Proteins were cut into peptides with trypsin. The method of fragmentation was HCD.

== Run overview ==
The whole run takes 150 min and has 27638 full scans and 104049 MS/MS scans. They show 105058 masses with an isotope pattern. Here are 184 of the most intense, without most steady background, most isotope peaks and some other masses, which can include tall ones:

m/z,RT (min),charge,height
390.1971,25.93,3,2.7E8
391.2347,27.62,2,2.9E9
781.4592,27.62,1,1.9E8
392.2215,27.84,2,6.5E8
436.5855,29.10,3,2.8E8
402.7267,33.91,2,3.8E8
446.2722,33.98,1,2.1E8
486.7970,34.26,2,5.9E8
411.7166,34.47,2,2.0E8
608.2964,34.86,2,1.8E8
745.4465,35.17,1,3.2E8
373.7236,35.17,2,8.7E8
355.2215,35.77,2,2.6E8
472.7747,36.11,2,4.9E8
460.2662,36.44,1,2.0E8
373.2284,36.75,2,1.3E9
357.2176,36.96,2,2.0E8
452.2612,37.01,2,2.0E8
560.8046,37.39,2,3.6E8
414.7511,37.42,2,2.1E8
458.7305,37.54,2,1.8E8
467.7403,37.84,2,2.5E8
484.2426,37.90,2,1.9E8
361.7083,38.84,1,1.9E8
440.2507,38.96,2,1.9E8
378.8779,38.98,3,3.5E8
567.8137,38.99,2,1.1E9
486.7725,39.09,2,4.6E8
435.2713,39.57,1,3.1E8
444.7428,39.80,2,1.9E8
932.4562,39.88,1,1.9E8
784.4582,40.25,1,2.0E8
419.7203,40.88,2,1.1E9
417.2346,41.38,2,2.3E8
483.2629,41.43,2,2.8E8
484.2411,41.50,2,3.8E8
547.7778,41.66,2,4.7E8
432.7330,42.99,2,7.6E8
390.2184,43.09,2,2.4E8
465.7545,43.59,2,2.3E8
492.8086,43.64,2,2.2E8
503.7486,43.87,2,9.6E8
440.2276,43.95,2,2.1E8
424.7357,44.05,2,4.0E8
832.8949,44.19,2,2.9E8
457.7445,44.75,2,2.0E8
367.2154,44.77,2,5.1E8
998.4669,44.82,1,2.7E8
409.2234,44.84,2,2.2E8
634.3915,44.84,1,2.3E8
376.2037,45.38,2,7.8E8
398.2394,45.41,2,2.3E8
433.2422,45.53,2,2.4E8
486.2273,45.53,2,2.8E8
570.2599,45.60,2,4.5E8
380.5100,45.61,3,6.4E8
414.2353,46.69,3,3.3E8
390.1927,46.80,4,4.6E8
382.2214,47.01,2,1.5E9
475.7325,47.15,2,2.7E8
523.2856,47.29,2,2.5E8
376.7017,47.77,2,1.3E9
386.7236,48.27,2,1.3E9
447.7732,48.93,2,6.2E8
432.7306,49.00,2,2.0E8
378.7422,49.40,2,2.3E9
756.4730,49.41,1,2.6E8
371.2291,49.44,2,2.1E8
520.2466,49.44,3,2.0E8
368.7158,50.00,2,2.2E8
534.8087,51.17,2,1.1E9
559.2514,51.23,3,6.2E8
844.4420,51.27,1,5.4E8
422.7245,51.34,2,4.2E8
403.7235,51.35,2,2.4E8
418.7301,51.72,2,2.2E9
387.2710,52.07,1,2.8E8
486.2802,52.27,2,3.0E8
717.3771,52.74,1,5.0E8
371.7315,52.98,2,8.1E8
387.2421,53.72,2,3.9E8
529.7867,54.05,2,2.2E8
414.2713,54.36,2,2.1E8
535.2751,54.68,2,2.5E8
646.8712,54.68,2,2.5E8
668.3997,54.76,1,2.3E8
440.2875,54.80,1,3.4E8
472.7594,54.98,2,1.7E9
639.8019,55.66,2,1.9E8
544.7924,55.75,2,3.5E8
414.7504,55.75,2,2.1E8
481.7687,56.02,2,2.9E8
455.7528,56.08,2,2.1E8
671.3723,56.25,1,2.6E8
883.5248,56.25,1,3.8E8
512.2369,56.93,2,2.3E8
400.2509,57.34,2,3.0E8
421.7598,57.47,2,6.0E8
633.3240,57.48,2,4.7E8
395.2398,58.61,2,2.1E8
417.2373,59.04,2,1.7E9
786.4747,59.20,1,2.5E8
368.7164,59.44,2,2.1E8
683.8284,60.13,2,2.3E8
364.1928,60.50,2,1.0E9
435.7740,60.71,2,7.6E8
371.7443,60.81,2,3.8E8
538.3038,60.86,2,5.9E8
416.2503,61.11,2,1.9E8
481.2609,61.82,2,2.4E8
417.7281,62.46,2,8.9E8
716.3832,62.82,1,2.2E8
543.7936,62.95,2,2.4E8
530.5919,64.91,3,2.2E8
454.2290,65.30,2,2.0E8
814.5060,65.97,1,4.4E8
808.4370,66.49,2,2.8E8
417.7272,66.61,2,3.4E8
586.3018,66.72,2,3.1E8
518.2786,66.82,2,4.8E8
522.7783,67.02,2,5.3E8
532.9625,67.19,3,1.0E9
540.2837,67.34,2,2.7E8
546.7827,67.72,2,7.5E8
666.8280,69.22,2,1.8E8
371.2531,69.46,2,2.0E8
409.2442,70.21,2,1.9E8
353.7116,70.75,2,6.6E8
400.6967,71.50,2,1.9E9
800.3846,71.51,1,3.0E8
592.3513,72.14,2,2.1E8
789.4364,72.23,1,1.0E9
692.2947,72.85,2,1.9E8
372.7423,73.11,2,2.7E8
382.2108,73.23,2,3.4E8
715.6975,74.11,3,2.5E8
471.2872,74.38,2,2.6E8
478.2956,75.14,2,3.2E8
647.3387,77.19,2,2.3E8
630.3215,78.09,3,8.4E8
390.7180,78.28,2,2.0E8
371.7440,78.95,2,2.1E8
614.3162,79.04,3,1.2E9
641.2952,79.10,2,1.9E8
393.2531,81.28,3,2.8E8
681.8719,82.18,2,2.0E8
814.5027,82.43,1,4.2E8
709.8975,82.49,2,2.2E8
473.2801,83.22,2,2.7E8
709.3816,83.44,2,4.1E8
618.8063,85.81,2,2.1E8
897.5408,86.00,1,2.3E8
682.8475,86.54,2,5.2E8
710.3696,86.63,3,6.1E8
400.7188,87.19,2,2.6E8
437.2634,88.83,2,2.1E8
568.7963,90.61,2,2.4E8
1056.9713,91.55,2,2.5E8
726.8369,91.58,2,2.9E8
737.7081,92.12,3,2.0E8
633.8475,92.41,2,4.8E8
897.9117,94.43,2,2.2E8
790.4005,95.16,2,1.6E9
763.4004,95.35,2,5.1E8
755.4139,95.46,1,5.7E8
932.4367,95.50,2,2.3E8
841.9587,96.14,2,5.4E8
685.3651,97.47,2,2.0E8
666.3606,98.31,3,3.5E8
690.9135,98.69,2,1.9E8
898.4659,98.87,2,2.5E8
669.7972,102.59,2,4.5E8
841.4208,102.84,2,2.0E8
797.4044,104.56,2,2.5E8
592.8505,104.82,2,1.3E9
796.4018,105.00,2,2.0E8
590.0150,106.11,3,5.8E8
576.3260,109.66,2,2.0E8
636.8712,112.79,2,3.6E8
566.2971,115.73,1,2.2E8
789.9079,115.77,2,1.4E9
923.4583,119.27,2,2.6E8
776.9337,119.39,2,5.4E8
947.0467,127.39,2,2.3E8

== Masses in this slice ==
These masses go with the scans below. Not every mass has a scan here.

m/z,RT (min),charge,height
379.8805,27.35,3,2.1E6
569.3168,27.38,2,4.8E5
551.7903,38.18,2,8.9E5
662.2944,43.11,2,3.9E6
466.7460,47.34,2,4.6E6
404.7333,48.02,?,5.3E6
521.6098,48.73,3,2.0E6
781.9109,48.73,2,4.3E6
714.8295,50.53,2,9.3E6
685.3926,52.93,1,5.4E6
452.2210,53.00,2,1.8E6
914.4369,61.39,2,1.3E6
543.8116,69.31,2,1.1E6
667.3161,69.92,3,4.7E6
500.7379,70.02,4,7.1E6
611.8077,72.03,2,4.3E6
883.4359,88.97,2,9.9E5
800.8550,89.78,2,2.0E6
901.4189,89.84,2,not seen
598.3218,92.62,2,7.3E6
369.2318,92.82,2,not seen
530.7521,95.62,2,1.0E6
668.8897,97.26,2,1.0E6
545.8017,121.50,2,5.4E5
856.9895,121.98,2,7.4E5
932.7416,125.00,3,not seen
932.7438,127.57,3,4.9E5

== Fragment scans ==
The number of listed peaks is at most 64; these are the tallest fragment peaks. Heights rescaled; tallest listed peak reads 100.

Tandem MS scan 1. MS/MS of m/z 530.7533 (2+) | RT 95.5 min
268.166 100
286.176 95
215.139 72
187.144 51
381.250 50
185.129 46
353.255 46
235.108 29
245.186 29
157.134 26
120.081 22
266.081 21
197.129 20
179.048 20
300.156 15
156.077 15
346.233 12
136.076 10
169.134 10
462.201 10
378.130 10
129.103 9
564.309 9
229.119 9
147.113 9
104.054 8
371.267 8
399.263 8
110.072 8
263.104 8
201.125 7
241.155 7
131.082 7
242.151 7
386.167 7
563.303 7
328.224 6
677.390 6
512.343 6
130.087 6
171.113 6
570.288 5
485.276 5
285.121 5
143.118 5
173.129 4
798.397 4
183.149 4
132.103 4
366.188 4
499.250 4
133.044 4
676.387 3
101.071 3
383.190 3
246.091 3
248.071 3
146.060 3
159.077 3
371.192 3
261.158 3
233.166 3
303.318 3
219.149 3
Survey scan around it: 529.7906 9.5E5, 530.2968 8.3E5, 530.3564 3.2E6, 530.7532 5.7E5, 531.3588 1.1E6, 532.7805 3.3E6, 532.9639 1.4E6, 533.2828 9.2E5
Interpreted peaks: 156.077 is y_1+ +H, 285.121 is y_2+ +E, 386.167 is y_3+ +T, 499.250 is y_4+ +I, 570.288 is y_5+ +A, 798.397 is y_7+ +DL, 263.104 is b_2+ +DF, 378.130 is b_3+ +D, 235.108 is a_2+, 110.072 is H immonium, 120.081 is F immonium
Sequence: DFDLAITEH
Conf.: 0.90

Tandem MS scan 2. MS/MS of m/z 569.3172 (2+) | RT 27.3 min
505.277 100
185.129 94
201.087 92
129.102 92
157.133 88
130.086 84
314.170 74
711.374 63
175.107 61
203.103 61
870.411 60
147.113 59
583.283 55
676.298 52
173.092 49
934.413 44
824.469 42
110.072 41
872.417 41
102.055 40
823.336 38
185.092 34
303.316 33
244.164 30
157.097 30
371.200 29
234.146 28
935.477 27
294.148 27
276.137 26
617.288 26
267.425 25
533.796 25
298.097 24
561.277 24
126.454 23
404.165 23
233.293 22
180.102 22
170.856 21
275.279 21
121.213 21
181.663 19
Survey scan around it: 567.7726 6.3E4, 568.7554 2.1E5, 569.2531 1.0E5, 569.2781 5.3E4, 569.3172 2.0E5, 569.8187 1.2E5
Interpreted peaks: 147.113 is y_1+ +K, 234.146 is y_2+ +S, 371.200 is y_3+ +H, 583.283 is y_5+ +PD, 711.374 is y_6+ +K, 824.469 is y_7+ +I, 533.796 is y_9++ +LE, 185.129 is b_2+ +AL, 314.170 is b_3+ +E, 129.102 is y_1-H2O+, 130.086 is y_1-NH3+, 935.477 is y_8-H2O+, 157.133 is a_2+, 102.055 is E immonium, 110.072 is H immonium
Sequence: ALEIKPDHSK
Conf.: 0.99

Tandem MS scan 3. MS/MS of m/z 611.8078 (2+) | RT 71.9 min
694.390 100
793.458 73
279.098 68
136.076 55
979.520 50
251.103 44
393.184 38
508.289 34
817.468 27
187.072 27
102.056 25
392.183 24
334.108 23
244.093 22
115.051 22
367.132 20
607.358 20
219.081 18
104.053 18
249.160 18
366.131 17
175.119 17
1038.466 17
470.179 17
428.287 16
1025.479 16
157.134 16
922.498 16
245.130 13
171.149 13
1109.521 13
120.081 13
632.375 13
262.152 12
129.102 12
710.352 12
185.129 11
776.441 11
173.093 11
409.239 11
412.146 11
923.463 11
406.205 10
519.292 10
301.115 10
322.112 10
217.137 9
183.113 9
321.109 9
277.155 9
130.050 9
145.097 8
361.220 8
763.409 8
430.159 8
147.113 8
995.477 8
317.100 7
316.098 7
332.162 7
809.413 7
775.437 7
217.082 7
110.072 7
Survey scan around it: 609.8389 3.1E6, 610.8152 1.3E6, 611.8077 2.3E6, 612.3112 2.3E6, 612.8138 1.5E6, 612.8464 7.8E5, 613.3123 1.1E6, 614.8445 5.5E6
Interpreted peaks: 175.119 is y_1+ +R, 262.152 is y_2+ +S, 361.220 is y_3+ +V, 508.289 is y_4+ +F, 607.358 is y_5+ +V, 694.390 is y_6+ +S, 793.458 is y_7+ +V, 922.498 is y_8+ +E, 979.520 is y_9+ +G, 115.051 is b_2+ +GG, 244.093 is b_3+ +E, 301.115 is b_4+ +G, 430.159 is b_5+ +E, 412.146 is b_5-H2O+, 102.056 is E immonium, 120.081 is F immonium
Sequence: GGEGEVSVFVSR
Conf.: 0.99

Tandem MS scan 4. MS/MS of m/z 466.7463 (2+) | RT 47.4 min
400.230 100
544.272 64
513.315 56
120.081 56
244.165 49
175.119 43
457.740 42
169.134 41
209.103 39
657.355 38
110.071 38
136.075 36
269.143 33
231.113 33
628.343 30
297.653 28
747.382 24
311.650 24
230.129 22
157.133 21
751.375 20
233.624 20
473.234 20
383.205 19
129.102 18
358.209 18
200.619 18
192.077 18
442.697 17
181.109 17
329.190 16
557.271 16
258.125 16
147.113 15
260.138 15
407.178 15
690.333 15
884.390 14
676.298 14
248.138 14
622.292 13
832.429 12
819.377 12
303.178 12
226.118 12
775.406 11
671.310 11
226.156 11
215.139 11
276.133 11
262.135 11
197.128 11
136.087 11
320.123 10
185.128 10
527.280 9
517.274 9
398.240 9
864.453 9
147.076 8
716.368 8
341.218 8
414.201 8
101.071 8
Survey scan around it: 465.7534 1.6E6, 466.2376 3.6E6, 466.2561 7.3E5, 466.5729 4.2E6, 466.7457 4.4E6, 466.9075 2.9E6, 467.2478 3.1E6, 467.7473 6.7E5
Interpreted peaks: 147.113 is y_1+ +K, 244.165 is y_2+ +P, 358.209 is y_3+ +N, 473.234 is y_4+ +D, 544.272 is y_5+ +A, 657.355 is y_6+ +L, 276.133 is b_2+ +QF, 129.102 is y_1-H2O+, 226.156 is y_2-H2O+, 258.125 is b_2-H2O+, 557.271 is b_5-H2O+, 671.310 is b_6-H2O+, 101.071 is a_1+, 248.138 is a_2+, 457.740 is precursor-H2O++, 414.201 is internal LADN, 120.081 is F immonium
Sequence: QFLADNPK
Conf.: 0.99

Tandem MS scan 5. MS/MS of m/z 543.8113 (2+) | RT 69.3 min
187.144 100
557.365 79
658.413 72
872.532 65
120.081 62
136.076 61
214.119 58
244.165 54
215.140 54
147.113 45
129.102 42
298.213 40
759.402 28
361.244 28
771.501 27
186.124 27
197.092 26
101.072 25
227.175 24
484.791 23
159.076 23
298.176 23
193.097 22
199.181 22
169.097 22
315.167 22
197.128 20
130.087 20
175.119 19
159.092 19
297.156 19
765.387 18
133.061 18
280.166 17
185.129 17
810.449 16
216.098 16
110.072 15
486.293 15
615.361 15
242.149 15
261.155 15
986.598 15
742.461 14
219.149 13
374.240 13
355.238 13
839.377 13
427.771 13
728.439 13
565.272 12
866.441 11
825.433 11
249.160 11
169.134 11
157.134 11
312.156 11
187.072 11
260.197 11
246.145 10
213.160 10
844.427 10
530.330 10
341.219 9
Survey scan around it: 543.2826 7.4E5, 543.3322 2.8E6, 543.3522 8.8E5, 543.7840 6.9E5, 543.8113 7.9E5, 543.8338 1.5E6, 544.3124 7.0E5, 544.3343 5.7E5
Interpreted peaks: 147.113 is y_1+ +K, 261.155 is y_2+ +N, 374.240 is y_3+ +L, 530.330 is y_5+ +GV, 759.402 is y_7+ +ND, 215.140 is b_2+ +TL, 129.102 is y_1-H2O+, 130.087 is y_1-NH3+, 197.128 is b_2-H2O+, 187.144 is a_2+
Sequence: TLINDGVLNK
Conf.: 0.99

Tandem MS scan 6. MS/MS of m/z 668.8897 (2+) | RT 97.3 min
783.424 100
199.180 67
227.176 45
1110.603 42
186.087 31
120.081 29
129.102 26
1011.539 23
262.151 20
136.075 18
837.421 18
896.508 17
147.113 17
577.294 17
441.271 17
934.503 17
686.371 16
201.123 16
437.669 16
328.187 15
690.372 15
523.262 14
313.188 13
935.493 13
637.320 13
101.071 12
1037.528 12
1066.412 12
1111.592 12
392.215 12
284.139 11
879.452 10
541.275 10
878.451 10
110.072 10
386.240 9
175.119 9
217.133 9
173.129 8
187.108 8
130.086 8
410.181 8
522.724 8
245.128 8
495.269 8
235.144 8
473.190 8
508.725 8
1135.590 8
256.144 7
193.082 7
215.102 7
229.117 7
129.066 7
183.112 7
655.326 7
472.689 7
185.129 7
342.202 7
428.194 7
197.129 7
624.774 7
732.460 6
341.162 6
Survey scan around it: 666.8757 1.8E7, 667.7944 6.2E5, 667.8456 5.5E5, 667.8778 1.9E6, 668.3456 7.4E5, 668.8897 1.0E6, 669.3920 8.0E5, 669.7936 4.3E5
Interpreted peaks: 147.113 is y_1+ +K, 686.371 is y_6+, 783.424 is y_7+ +P, 392.215 is y_7++, 896.508 is y_8+ +L, 1011.539 is y_9+ +D, 1110.603 is y_10+ +V, 227.176 is b_2+ +II, 441.271 is b_4+ +VD, 129.102 is y_1-H2O+, 130.086 is y_1-NH3+, 199.180 is a_2+, 328.187 is internal IVD, 637.320 is internal PPEEAL
Sequence: IIVDLPPEEALK
Conf.: 0.99

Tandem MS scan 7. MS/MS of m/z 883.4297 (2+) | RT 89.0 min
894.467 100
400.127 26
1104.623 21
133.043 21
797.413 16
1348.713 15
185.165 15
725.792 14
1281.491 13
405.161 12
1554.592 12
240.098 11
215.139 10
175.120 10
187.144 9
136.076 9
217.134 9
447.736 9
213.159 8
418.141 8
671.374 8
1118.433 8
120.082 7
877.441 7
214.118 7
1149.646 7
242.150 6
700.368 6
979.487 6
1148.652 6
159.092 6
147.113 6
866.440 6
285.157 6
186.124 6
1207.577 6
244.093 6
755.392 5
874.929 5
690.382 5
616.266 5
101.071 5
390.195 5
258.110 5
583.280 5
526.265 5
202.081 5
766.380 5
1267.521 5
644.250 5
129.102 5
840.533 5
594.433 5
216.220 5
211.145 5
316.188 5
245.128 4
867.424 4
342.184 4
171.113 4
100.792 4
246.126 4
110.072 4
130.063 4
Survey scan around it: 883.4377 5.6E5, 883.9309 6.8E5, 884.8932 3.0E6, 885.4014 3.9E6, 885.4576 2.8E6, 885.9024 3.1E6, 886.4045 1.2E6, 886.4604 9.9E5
Interpreted peaks: 147.113 is y_1+ +K, 390.195 is y_3+ +NE, 700.368 is y_6+ +PNV, 797.413 is y_7+ +P, 894.467 is y_8+ +P, 447.736 is y_8++, 1104.623 is y_10+ +PL, 1348.713 is y_12+ +PF, 258.110 is b_2+ +EQ, 418.141 is b_3+ +C(cam), 129.102 is y_1-H2O+, 877.441 is y_8-NH3+, 240.098 is b_2-H2O+, 400.127 is b_3-H2O+, 644.250 is b_5-H2O+, 874.929 is precursor-NH3++, 186.124 is internal NV-CO, 211.145 is internal PL, 214.118 is internal NV, 217.134 is internal PF-CO, 244.093 is internal NE, 245.128 is internal PF, 405.161 is internal C(cam)PF, 101.071 is Q immonium, 120.082 is F immonium, 133.043 is C(cam) immonium
Sequence: EQC(cam)PFPLPPPNVNEK
Conf.: 0.99

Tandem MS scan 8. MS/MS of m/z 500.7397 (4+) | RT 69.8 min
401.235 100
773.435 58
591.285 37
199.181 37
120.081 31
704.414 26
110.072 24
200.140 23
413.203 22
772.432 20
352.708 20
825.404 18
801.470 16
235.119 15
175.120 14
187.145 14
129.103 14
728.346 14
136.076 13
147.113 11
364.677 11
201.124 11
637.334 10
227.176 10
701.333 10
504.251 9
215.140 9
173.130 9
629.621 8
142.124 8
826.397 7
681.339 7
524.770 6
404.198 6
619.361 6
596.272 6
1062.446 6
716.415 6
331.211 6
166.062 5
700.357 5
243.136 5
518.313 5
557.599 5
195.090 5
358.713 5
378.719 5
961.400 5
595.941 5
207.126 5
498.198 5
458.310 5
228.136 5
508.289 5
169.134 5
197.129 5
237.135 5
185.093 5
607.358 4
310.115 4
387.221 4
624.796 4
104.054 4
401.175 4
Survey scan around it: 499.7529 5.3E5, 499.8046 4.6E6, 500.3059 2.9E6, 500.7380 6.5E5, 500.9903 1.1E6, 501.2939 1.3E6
Interpreted peaks: 175.120 is y_1+ +R, 504.251 is y_5+, 591.285 is y_6+ +S, 728.346 is y_7+ +H, 364.677 is y_7++, 825.404 is y_8+ +P, 413.203 is y_8++, 624.796 is y_11++ +EFF, 681.339 is y_12++ +L, 557.599 is y_15+++ +DGH, 595.941 is y_16+++ +D, 629.621 is y_17+++ +T, 215.140 is b_2+ +LT, 404.198 is y_8-H2O++, 197.129 is b_2-H2O+, 187.145 is a_2+, 310.115 is internal DGH, 110.072 is H immonium, 120.081 is F immonium, 596.272 is y_16+++ isotope
Sequence: LTDDGHLEFFPHSSANGR
Conf.: 0.99

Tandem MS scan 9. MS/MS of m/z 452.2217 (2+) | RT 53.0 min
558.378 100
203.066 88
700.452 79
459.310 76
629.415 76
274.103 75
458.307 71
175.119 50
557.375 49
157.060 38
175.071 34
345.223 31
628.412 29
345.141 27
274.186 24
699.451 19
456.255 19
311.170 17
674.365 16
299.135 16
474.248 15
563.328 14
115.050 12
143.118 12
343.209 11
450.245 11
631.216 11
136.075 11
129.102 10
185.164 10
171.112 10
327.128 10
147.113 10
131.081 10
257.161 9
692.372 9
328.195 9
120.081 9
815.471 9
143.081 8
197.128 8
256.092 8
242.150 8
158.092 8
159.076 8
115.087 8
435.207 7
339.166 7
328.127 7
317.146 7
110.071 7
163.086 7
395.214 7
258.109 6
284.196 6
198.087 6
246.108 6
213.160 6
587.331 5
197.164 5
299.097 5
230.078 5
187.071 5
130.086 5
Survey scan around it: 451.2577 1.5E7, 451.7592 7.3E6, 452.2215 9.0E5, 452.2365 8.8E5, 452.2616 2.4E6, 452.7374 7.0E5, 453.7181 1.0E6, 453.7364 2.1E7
Interpreted peaks: 175.119 is y_1+ +R, 343.209 is y_3+ +PA, 474.248 is y_4+ +M, 587.331 is y_5+ +L, 674.365 is y_6+ +S, 230.078 is b_2+ +DN, 158.092 is y_1-NH3+, 299.097 is b_3-H2O+
Sequence: DNSLMPAR
Conf.: 0.90

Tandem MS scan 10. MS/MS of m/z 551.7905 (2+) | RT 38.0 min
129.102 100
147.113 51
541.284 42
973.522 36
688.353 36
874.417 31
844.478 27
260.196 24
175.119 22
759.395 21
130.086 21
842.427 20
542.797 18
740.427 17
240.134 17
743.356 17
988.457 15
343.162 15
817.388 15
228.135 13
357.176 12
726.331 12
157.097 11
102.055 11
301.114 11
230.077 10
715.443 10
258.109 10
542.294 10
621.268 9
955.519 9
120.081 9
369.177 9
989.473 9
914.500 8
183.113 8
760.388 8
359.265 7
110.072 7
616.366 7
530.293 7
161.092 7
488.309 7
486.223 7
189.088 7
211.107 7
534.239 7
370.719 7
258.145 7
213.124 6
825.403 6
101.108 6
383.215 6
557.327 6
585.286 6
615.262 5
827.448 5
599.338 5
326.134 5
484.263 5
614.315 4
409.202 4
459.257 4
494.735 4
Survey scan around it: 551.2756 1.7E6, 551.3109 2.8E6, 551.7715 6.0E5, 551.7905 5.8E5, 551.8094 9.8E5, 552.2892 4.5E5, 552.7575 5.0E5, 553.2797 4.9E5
Interpreted peaks: 147.113 is y_1+ +K, 530.293 is y_6+, 740.427 is y_8+ +PL, 370.719 is y_8++, 827.448 is y_9+ +S, 914.500 is y_10+ +S, 189.088 is b_2+ +TS, 129.102 is y_1-H2O+, 130.086 is y_1-NH3+, 258.109 is b_3-H2O+, 161.092 is a_2+, 101.108 is K immonium
Sequence: TSSSPLGPSAAK
Conf.: 0.85

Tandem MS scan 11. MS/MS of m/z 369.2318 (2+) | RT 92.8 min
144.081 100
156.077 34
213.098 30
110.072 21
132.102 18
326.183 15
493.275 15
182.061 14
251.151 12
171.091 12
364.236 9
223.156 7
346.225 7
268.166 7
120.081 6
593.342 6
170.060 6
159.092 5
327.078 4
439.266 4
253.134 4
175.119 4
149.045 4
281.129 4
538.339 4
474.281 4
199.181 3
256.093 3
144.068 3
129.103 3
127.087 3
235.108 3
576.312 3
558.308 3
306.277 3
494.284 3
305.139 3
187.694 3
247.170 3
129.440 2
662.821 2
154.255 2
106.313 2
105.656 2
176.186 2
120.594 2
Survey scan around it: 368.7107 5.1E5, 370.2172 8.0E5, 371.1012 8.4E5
Interpreted peaks: 268.166 is b_3+ +GLP
Sequence: GLPLLQP
Conf.: 0.25
Runners-up: GIPLLQP, probability 0.25
Mass alone cannot separate the I and L versions.

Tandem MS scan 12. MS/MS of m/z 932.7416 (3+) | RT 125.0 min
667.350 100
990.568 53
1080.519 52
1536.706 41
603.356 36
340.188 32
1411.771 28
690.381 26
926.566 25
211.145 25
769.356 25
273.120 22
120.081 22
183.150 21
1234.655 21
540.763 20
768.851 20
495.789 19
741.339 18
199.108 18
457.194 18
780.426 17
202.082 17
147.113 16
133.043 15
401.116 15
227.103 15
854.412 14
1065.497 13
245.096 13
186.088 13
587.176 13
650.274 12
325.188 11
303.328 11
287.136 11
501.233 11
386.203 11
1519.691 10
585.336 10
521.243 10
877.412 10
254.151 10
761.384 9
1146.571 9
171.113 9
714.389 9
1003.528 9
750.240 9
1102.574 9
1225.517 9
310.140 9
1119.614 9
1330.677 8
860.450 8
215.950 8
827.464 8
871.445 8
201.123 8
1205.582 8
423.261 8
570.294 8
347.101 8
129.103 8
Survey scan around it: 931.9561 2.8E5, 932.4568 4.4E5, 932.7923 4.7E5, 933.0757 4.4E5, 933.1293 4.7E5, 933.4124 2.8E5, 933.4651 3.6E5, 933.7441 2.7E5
Interpreted peaks: 147.113 is y_1+ +K, 423.261 is y_3+ +YL, 570.294 is y_4+ +M(ox), 667.350 is y_5+ +P, 780.426 is y_6+ +I, 990.568 is y_8+ +PI, 495.789 is y_8++, 1119.614 is y_9+ +E, 129.103 is y_1-H2O+, 926.566 is y_8-CH4SO+, 1102.574 is y_9-NH3+, 1330.677 is y_11-CH4SO+, 401.116 is b_3-H2O+, 587.176 is b_5-H2O+, 750.240 is b_6-H2O+, 340.188 is internal EPI, 347.101 is internal C(cam)AD, 521.243 is internal IPM(ox)Y, 120.081 is F immonium, 133.043 is C(cam) immonium
Sequence: EEC(cam)ADYEFGTLSDC(cam)EPIIPM(ox)YLK
Conf.: 0.90

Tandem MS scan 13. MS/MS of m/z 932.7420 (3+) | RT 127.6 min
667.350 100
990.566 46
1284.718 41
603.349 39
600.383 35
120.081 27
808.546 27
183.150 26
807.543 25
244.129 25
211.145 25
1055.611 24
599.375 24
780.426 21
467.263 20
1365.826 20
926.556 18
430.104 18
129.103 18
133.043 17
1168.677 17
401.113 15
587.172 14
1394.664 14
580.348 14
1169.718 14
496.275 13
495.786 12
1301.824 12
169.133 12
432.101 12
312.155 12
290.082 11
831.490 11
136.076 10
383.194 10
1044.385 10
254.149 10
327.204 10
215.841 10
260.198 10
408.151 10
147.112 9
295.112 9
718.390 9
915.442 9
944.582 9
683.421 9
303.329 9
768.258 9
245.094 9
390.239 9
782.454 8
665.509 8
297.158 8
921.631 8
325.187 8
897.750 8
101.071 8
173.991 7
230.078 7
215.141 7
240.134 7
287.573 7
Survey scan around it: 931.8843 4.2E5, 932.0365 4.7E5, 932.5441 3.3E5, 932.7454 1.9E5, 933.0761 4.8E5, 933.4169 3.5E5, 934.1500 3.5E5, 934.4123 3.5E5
Same precursor as scan 12, but 3 min later. Recurring here: that scan's y_1+, y_5+, y_6+, y_8+ and y_8++.
Interpreted peaks: 147.112 is y_1+ +K, 260.198 is y_2+ +L, 667.350 is y_5+ +PM(ox)Y, 780.426 is y_6+ +I, 990.566 is y_8+ +PI, 495.786 is y_8++, 1394.664 is y_11+ +DC(cam)E, 768.258 is b_6+, 129.103 is y_1-H2O+, 603.349 is y_5-CH4SO+, 1055.611 is y_9-CH4SO+, 401.113 is b_3-H2O+, 587.172 is b_5-H2O+, 120.081 is F immonium, 133.043 is C(cam) immonium, 136.076 is Y immonium
Sequence: EEC(cam)ADYEFGTLSDC(cam)EPIIPM(ox)YLK
Conf.: 0.90

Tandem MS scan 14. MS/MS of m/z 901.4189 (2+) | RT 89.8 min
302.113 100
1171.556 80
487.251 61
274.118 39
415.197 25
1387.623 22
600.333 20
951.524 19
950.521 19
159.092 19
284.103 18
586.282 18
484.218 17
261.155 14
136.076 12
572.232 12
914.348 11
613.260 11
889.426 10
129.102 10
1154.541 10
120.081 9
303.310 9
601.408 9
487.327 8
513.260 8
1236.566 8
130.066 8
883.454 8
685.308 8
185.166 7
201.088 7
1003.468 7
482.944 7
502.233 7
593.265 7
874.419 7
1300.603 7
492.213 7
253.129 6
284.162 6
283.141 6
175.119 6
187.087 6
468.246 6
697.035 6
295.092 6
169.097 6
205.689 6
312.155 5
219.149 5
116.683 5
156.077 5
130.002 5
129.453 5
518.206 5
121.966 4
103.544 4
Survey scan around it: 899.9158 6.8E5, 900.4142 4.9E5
Interpreted peaks: 261.155 is y_2+ +NK, 487.251 is y_4+ +PE, 600.333 is y_5+ +L, 889.426 is y_8+ +SSD, 1003.468 is y_9+ +N, 1171.556 is y_11+ +PA, 586.282 is y_11++, 1300.603 is y_12+ +E, 1387.623 is y_13+ +S, 302.113 is b_2+ +DW, 415.197 is b_3+ +L, 502.233 is b_4+ +S, 129.102 is y_1-H2O+, 1154.541 is y_11-NH3+, 685.308 is y_13-H2O++, 284.103 is b_2-H2O+, 484.218 is b_4-H2O+, 613.260 is b_5-H2O+, 274.118 is a_2+, 169.097 is internal PA, 283.141 is internal PAN, 572.232 is internal PANSSD, 159.092 is W immonium
Sequence: DWLSEPANSSDLPENK
Conf.: 0.99

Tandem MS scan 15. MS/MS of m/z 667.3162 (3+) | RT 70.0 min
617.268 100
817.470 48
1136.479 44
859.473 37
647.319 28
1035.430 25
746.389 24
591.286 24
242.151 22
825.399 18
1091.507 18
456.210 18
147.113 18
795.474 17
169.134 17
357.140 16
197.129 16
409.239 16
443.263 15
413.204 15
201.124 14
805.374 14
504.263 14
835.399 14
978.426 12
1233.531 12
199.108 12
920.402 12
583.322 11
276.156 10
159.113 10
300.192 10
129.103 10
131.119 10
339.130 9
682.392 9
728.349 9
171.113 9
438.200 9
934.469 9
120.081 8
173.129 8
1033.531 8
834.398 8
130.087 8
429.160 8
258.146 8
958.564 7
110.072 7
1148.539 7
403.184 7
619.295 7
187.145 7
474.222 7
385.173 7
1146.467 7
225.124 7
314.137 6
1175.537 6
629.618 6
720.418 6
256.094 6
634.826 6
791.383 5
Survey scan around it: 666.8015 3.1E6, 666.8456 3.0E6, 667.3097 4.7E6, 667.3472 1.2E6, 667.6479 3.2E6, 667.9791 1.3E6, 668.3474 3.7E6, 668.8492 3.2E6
Same neutral mass as scan 8, in a different charge state and at about the same time. The peaks in common include that scan's y_5+, y_6+, y_7+, y_8+, y_8++ and y_17+++.
Interpreted peaks: 504.263 is y_5+, 591.286 is y_6+ +S, 728.349 is y_7+ +H, 825.399 is y_8+ +P, 413.204 is y_8++, 629.618 is y_17+++, 1175.537 is b_10+, 197.129 is b_2-H2O+, 187.145 is a_2+, 110.072 is H immonium, 120.081 is F immonium
Sequence: LTDDGHLEFFPHSSANGR
Conf.: 0.60
Looks chimeric with: VPTDDWDEVEK, charge 2, m/z 666.80; its peaks: 147.113 is y_1+, 276.156 is y_2+, 619.295 is y_5+, 805.374 is y_6+, 920.402 is y_7+, 1035.430 is y_8+, 1136.479 is y_9+, 1233.531 is y_10+

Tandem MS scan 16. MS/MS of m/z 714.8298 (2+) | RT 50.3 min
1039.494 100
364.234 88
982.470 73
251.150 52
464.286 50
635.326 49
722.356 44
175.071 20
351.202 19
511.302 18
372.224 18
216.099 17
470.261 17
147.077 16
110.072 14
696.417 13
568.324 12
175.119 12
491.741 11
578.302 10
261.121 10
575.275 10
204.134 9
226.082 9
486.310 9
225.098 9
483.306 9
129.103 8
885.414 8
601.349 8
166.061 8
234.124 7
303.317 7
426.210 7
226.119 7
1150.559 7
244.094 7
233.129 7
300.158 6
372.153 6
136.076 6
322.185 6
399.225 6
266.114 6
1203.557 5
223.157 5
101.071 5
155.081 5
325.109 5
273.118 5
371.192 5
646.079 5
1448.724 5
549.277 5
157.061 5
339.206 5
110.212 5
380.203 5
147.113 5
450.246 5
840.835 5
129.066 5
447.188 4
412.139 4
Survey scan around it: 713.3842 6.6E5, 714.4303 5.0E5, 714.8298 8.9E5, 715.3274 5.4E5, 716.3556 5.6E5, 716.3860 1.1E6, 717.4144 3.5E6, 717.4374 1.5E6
Interpreted peaks: 175.119 is y_1+ +R, 322.185 is y_2+ +F, 450.246 is y_3+ +Q, 578.302 is y_5+ +GA, 635.326 is y_6+ +G, 722.356 is y_7+ +S, 885.414 is y_8+ +Y, 982.470 is y_9+ +P, 491.741 is y_9++, 1039.494 is y_10+ +G, 175.071 is b_2+ +SS, 447.188 is b_5+ +SQG, 575.275 is y_11-H2O++, 157.061 is b_2-H2O+, 244.094 is b_3-H2O+, 372.153 is b_4-H2O+, 147.077 is a_2+, 129.066 is internal GA, 155.081 is internal GP, 216.099 is internal SQ, 233.129 is internal PY-CO, 261.121 is internal PY, 273.118 is internal SQG, 101.071 is Q immonium, 136.076 is Y immonium
Sequence: SSSQGPYSGGAQFR
Conf.: 0.99

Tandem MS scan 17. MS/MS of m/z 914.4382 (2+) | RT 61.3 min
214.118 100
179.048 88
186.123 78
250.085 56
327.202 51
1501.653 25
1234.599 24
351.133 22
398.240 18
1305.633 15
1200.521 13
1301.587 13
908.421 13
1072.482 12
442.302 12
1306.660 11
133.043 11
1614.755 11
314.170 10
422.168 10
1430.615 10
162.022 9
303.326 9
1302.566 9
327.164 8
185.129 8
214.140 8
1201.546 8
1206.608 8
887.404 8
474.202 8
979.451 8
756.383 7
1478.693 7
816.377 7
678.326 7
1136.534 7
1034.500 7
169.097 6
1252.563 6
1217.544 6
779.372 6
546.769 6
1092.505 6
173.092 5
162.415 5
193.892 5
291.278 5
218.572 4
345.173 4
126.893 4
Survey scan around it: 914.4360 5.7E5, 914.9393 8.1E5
Interpreted peaks: 179.048 is y_1+ +C(cam), 250.085 is y_2+ +A, 351.133 is y_3+ +T, 422.168 is y_4+ +A, 887.404 is y_9+, 1072.482 is y_11+ +GQ, 1200.521 is y_13+ +GA, 1301.587 is y_14+ +T, 1430.615 is y_15+ +E, 1501.653 is y_16+ +A, 1614.755 is y_17+ +I, 214.118 is b_2+ +NV, 327.202 is b_3+ +I, 398.240 is b_4+ +A, 756.383 is b_8+, 1234.599 is b_13+, 1305.633 is b_14+ +A, 186.123 is a_2+, 173.092 is internal AT, 185.129 is internal IA, 314.170 is internal IAE, 345.173 is internal ATAT, 133.043 is C(cam) immonium
Sequence: NVIAETGAGQHGVATATAC(cam)
Conf.: 0.99

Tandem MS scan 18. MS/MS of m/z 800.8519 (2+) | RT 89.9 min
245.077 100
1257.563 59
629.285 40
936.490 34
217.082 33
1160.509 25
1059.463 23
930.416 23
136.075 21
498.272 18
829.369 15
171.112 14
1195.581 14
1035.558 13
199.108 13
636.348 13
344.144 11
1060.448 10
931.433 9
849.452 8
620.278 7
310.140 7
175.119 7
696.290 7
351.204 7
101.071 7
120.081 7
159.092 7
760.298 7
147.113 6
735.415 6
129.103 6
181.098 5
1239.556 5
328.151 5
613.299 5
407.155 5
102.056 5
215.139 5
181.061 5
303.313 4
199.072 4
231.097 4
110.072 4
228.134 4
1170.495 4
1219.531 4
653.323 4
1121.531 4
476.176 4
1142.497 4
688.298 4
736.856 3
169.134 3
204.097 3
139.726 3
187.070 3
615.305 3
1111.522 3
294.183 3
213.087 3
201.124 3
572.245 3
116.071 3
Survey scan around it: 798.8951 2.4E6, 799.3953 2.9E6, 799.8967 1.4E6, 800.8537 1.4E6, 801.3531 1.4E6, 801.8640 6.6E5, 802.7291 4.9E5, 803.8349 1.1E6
Interpreted peaks: 147.113 is y_1+ +K, 294.183 is y_2+ +F, 351.204 is y_3+ +G, 498.272 is y_4+ +F, 613.299 is y_5+ +D, 829.369 is y_7+ +SE, 930.416 is y_8+ +T, 1059.463 is y_9+ +E, 1160.509 is y_10+ +T, 1257.563 is y_11+ +P, 629.285 is y_11++, 245.077 is b_2+ +DE, 344.144 is b_3+ +V, 129.103 is y_1-H2O+, 1142.497 is y_10-H2O+, 572.245 is y_10-NH3++, 1239.556 is y_11-H2O+, 620.278 is y_11-H2O++, 217.082 is a_2+, 171.112 is internal PT-CO, 181.098 is internal PT-H2O, 199.108 is internal PT, 213.087 is internal TE-H2O, 231.097 is internal TE, 310.140 is internal PTE-H2O, 328.151 is internal PTE, 102.056 is E immonium, 120.081 is F immonium
Sequence: DEVPTETSEDFGFK
Conf.: 0.99

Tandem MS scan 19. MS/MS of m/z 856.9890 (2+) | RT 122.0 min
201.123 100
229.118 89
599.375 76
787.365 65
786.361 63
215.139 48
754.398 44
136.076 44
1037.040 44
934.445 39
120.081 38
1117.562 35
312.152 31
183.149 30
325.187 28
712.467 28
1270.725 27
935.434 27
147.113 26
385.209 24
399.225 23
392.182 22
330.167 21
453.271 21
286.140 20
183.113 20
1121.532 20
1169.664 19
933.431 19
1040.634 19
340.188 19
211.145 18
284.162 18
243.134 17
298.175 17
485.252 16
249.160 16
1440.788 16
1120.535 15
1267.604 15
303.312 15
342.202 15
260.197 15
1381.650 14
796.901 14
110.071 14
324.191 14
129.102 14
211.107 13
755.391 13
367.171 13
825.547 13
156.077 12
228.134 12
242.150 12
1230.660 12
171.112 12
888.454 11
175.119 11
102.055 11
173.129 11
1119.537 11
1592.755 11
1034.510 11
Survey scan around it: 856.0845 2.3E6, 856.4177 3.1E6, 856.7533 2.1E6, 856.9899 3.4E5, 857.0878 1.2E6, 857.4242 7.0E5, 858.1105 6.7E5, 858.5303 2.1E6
Interpreted peaks: 147.113 is y_1+ +K, 260.197 is y_2+ +I, 599.375 is y_5+ +PEI, 712.467 is y_6+ +L, 825.547 is y_7+ +I, 1040.634 is y_9+ +NT, 1270.725 is y_11+ +TE, 243.134 is b_2+ +EI, 330.167 is b_3+ +S, 129.102 is y_1-H2O+, 312.152 is b_3-H2O+, 102.055 is a_1+, 215.139 is a_2+, 340.188 is internal LPE, 453.271 is internal ILPE
Sequence: EISLTENTILPEIIK
Conf.: 0.99

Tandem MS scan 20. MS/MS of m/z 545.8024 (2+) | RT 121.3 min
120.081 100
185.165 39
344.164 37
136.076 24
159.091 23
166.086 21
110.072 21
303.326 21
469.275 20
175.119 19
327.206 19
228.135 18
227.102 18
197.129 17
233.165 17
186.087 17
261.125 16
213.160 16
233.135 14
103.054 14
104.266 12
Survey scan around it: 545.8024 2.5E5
Interpreted peaks: nothing assigned
Sequence: no reliable match

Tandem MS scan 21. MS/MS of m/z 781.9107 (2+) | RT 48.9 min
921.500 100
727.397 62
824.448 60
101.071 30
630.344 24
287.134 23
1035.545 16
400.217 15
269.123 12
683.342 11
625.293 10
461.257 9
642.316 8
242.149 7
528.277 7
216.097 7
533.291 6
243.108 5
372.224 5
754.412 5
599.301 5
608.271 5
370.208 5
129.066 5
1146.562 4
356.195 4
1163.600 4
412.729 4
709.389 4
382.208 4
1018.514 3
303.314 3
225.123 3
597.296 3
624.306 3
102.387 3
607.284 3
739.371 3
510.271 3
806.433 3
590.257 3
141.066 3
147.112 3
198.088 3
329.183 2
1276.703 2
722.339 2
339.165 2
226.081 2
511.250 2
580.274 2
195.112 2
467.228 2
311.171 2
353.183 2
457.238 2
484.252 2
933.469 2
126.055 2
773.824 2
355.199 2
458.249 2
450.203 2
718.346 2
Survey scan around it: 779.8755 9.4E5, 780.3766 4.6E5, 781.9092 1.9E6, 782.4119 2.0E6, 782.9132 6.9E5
Interpreted peaks: 147.112 is y_1+ +K, 533.291 is y_5+, 630.344 is y_6+ +P, 727.397 is y_7+ +P, 824.448 is y_8+ +P, 412.729 is y_8++, 921.500 is y_9+ +P, 461.257 is y_9++, 1035.545 is y_10+ +N, 1163.600 is y_11+ +Q, 287.134 is b_3+ +ASQ, 400.217 is b_4+ +L, 528.277 is b_5+ +Q, 642.316 is b_6+ +N, 739.371 is b_7+ +P, 933.469 is b_9+ +PP, 709.389 is y_7-H2O+, 355.199 is y_7-H2O++, 806.433 is y_8-H2O+, 1018.514 is y_10-NH3+, 141.066 is b_2-H2O+, 269.123 is b_3-H2O+, 382.208 is b_4-H2O+, 511.250 is b_5-NH3+, 624.306 is b_6-H2O+, 625.293 is b_6-NH3+, 722.339 is b_7-NH3+, 372.224 is a_4+, 195.112 is internal PP, 198.088 is internal SQ-H2O, 216.097 is internal SQ, 242.149 is internal QL, 243.108 is internal QN, 311.171 is internal SQL-H2O, 329.183 is internal SQL, 370.208 is internal QLQ, 457.238 is internal SQLQ, 484.252 is internal QLQN, 101.071 is Q immonium
Sequence: ASQLQNPPPPPSTTK
Conf.: 0.99

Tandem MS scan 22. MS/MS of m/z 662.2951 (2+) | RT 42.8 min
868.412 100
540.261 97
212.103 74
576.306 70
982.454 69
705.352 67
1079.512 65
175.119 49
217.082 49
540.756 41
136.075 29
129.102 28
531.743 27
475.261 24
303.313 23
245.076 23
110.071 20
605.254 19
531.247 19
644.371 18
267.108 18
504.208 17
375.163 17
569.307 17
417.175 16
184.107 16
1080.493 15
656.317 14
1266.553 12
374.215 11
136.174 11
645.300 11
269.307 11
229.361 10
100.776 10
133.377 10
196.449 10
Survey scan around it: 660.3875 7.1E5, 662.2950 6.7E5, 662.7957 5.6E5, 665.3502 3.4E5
Interpreted peaks: 175.119 is y_1+ +R, 374.215 is y_3+ +AQ, 475.261 is y_4+ +T, 576.306 is y_5+ +T, 705.352 is y_6+ +E, 868.412 is y_7+ +Y, 982.454 is y_8+ +N, 1079.512 is y_9+ +P, 540.261 is y_9++, 245.076 is b_2+ +DE, 531.743 is y_9-NH3++, 217.082 is a_2+, 184.107 is internal PN-CO, 212.103 is internal PN, 375.163 is internal PNY, 504.208 is internal EPNY, 605.254 is internal PNYET, 136.075 is Y immonium
Sequence: DEPNYETTAQR
Conf.: 0.99

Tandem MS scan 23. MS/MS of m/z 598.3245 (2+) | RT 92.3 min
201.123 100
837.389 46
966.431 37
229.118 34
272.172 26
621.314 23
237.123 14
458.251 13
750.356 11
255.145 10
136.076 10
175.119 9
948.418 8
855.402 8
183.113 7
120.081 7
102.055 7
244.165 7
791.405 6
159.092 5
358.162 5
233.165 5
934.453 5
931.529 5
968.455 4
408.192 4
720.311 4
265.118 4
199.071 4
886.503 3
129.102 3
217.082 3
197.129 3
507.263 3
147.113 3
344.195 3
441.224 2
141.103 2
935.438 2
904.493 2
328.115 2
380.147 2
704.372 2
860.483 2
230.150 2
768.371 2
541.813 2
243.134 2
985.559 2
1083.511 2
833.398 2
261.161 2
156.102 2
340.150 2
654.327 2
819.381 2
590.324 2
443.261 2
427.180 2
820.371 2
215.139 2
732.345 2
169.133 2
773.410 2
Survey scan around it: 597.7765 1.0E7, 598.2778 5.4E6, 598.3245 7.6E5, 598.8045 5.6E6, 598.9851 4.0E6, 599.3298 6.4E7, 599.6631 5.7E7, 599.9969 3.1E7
Interpreted peaks: nothing assigned
Sequence: no reliable match

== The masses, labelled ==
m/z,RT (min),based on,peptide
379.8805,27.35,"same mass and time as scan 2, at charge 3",ALEIKPDHSK
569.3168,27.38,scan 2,ALEIKPDHSK
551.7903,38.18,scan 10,TSSSPLGPSAAK
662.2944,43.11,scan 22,DEPNYETTAQR
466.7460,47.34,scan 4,QFLADNPK
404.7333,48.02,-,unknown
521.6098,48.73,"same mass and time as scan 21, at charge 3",ASQLQNPPPPPSTTK
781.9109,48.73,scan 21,ASQLQNPPPPPSTTK
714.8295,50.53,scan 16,SSSQGPYSGGAQFR
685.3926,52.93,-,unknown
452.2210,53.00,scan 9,DNSLMPAR
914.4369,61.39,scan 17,NVIAETGAGQHGVATATAC(cam)
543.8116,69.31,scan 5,TLINDGVLNK
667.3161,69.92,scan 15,LTDDGHLEFFPHSSANGR (uncertain)
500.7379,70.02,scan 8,LTDDGHLEFFPHSSANGR
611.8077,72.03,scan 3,GGEGEVSVFVSR
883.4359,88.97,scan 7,EQC(cam)PFPLPPPNVNEK
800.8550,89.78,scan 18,DEVPTETSEDFGFK
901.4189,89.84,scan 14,DWLSEPANSSDLPENK
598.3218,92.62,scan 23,unknown
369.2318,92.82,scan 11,GLPLLQP (only a guess)
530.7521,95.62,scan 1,DFDLAITEH
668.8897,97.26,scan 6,IIVDLPPEEALK
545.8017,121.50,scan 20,unknown
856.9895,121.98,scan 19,EISLTENTILPEIIK
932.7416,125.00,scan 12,EEC(cam)ADYEFGTLSDC(cam)EPIIPM(ox)YLK
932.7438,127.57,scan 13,EEC(cam)ADYEFGTLSDC(cam)EPIIPM(ox)YLK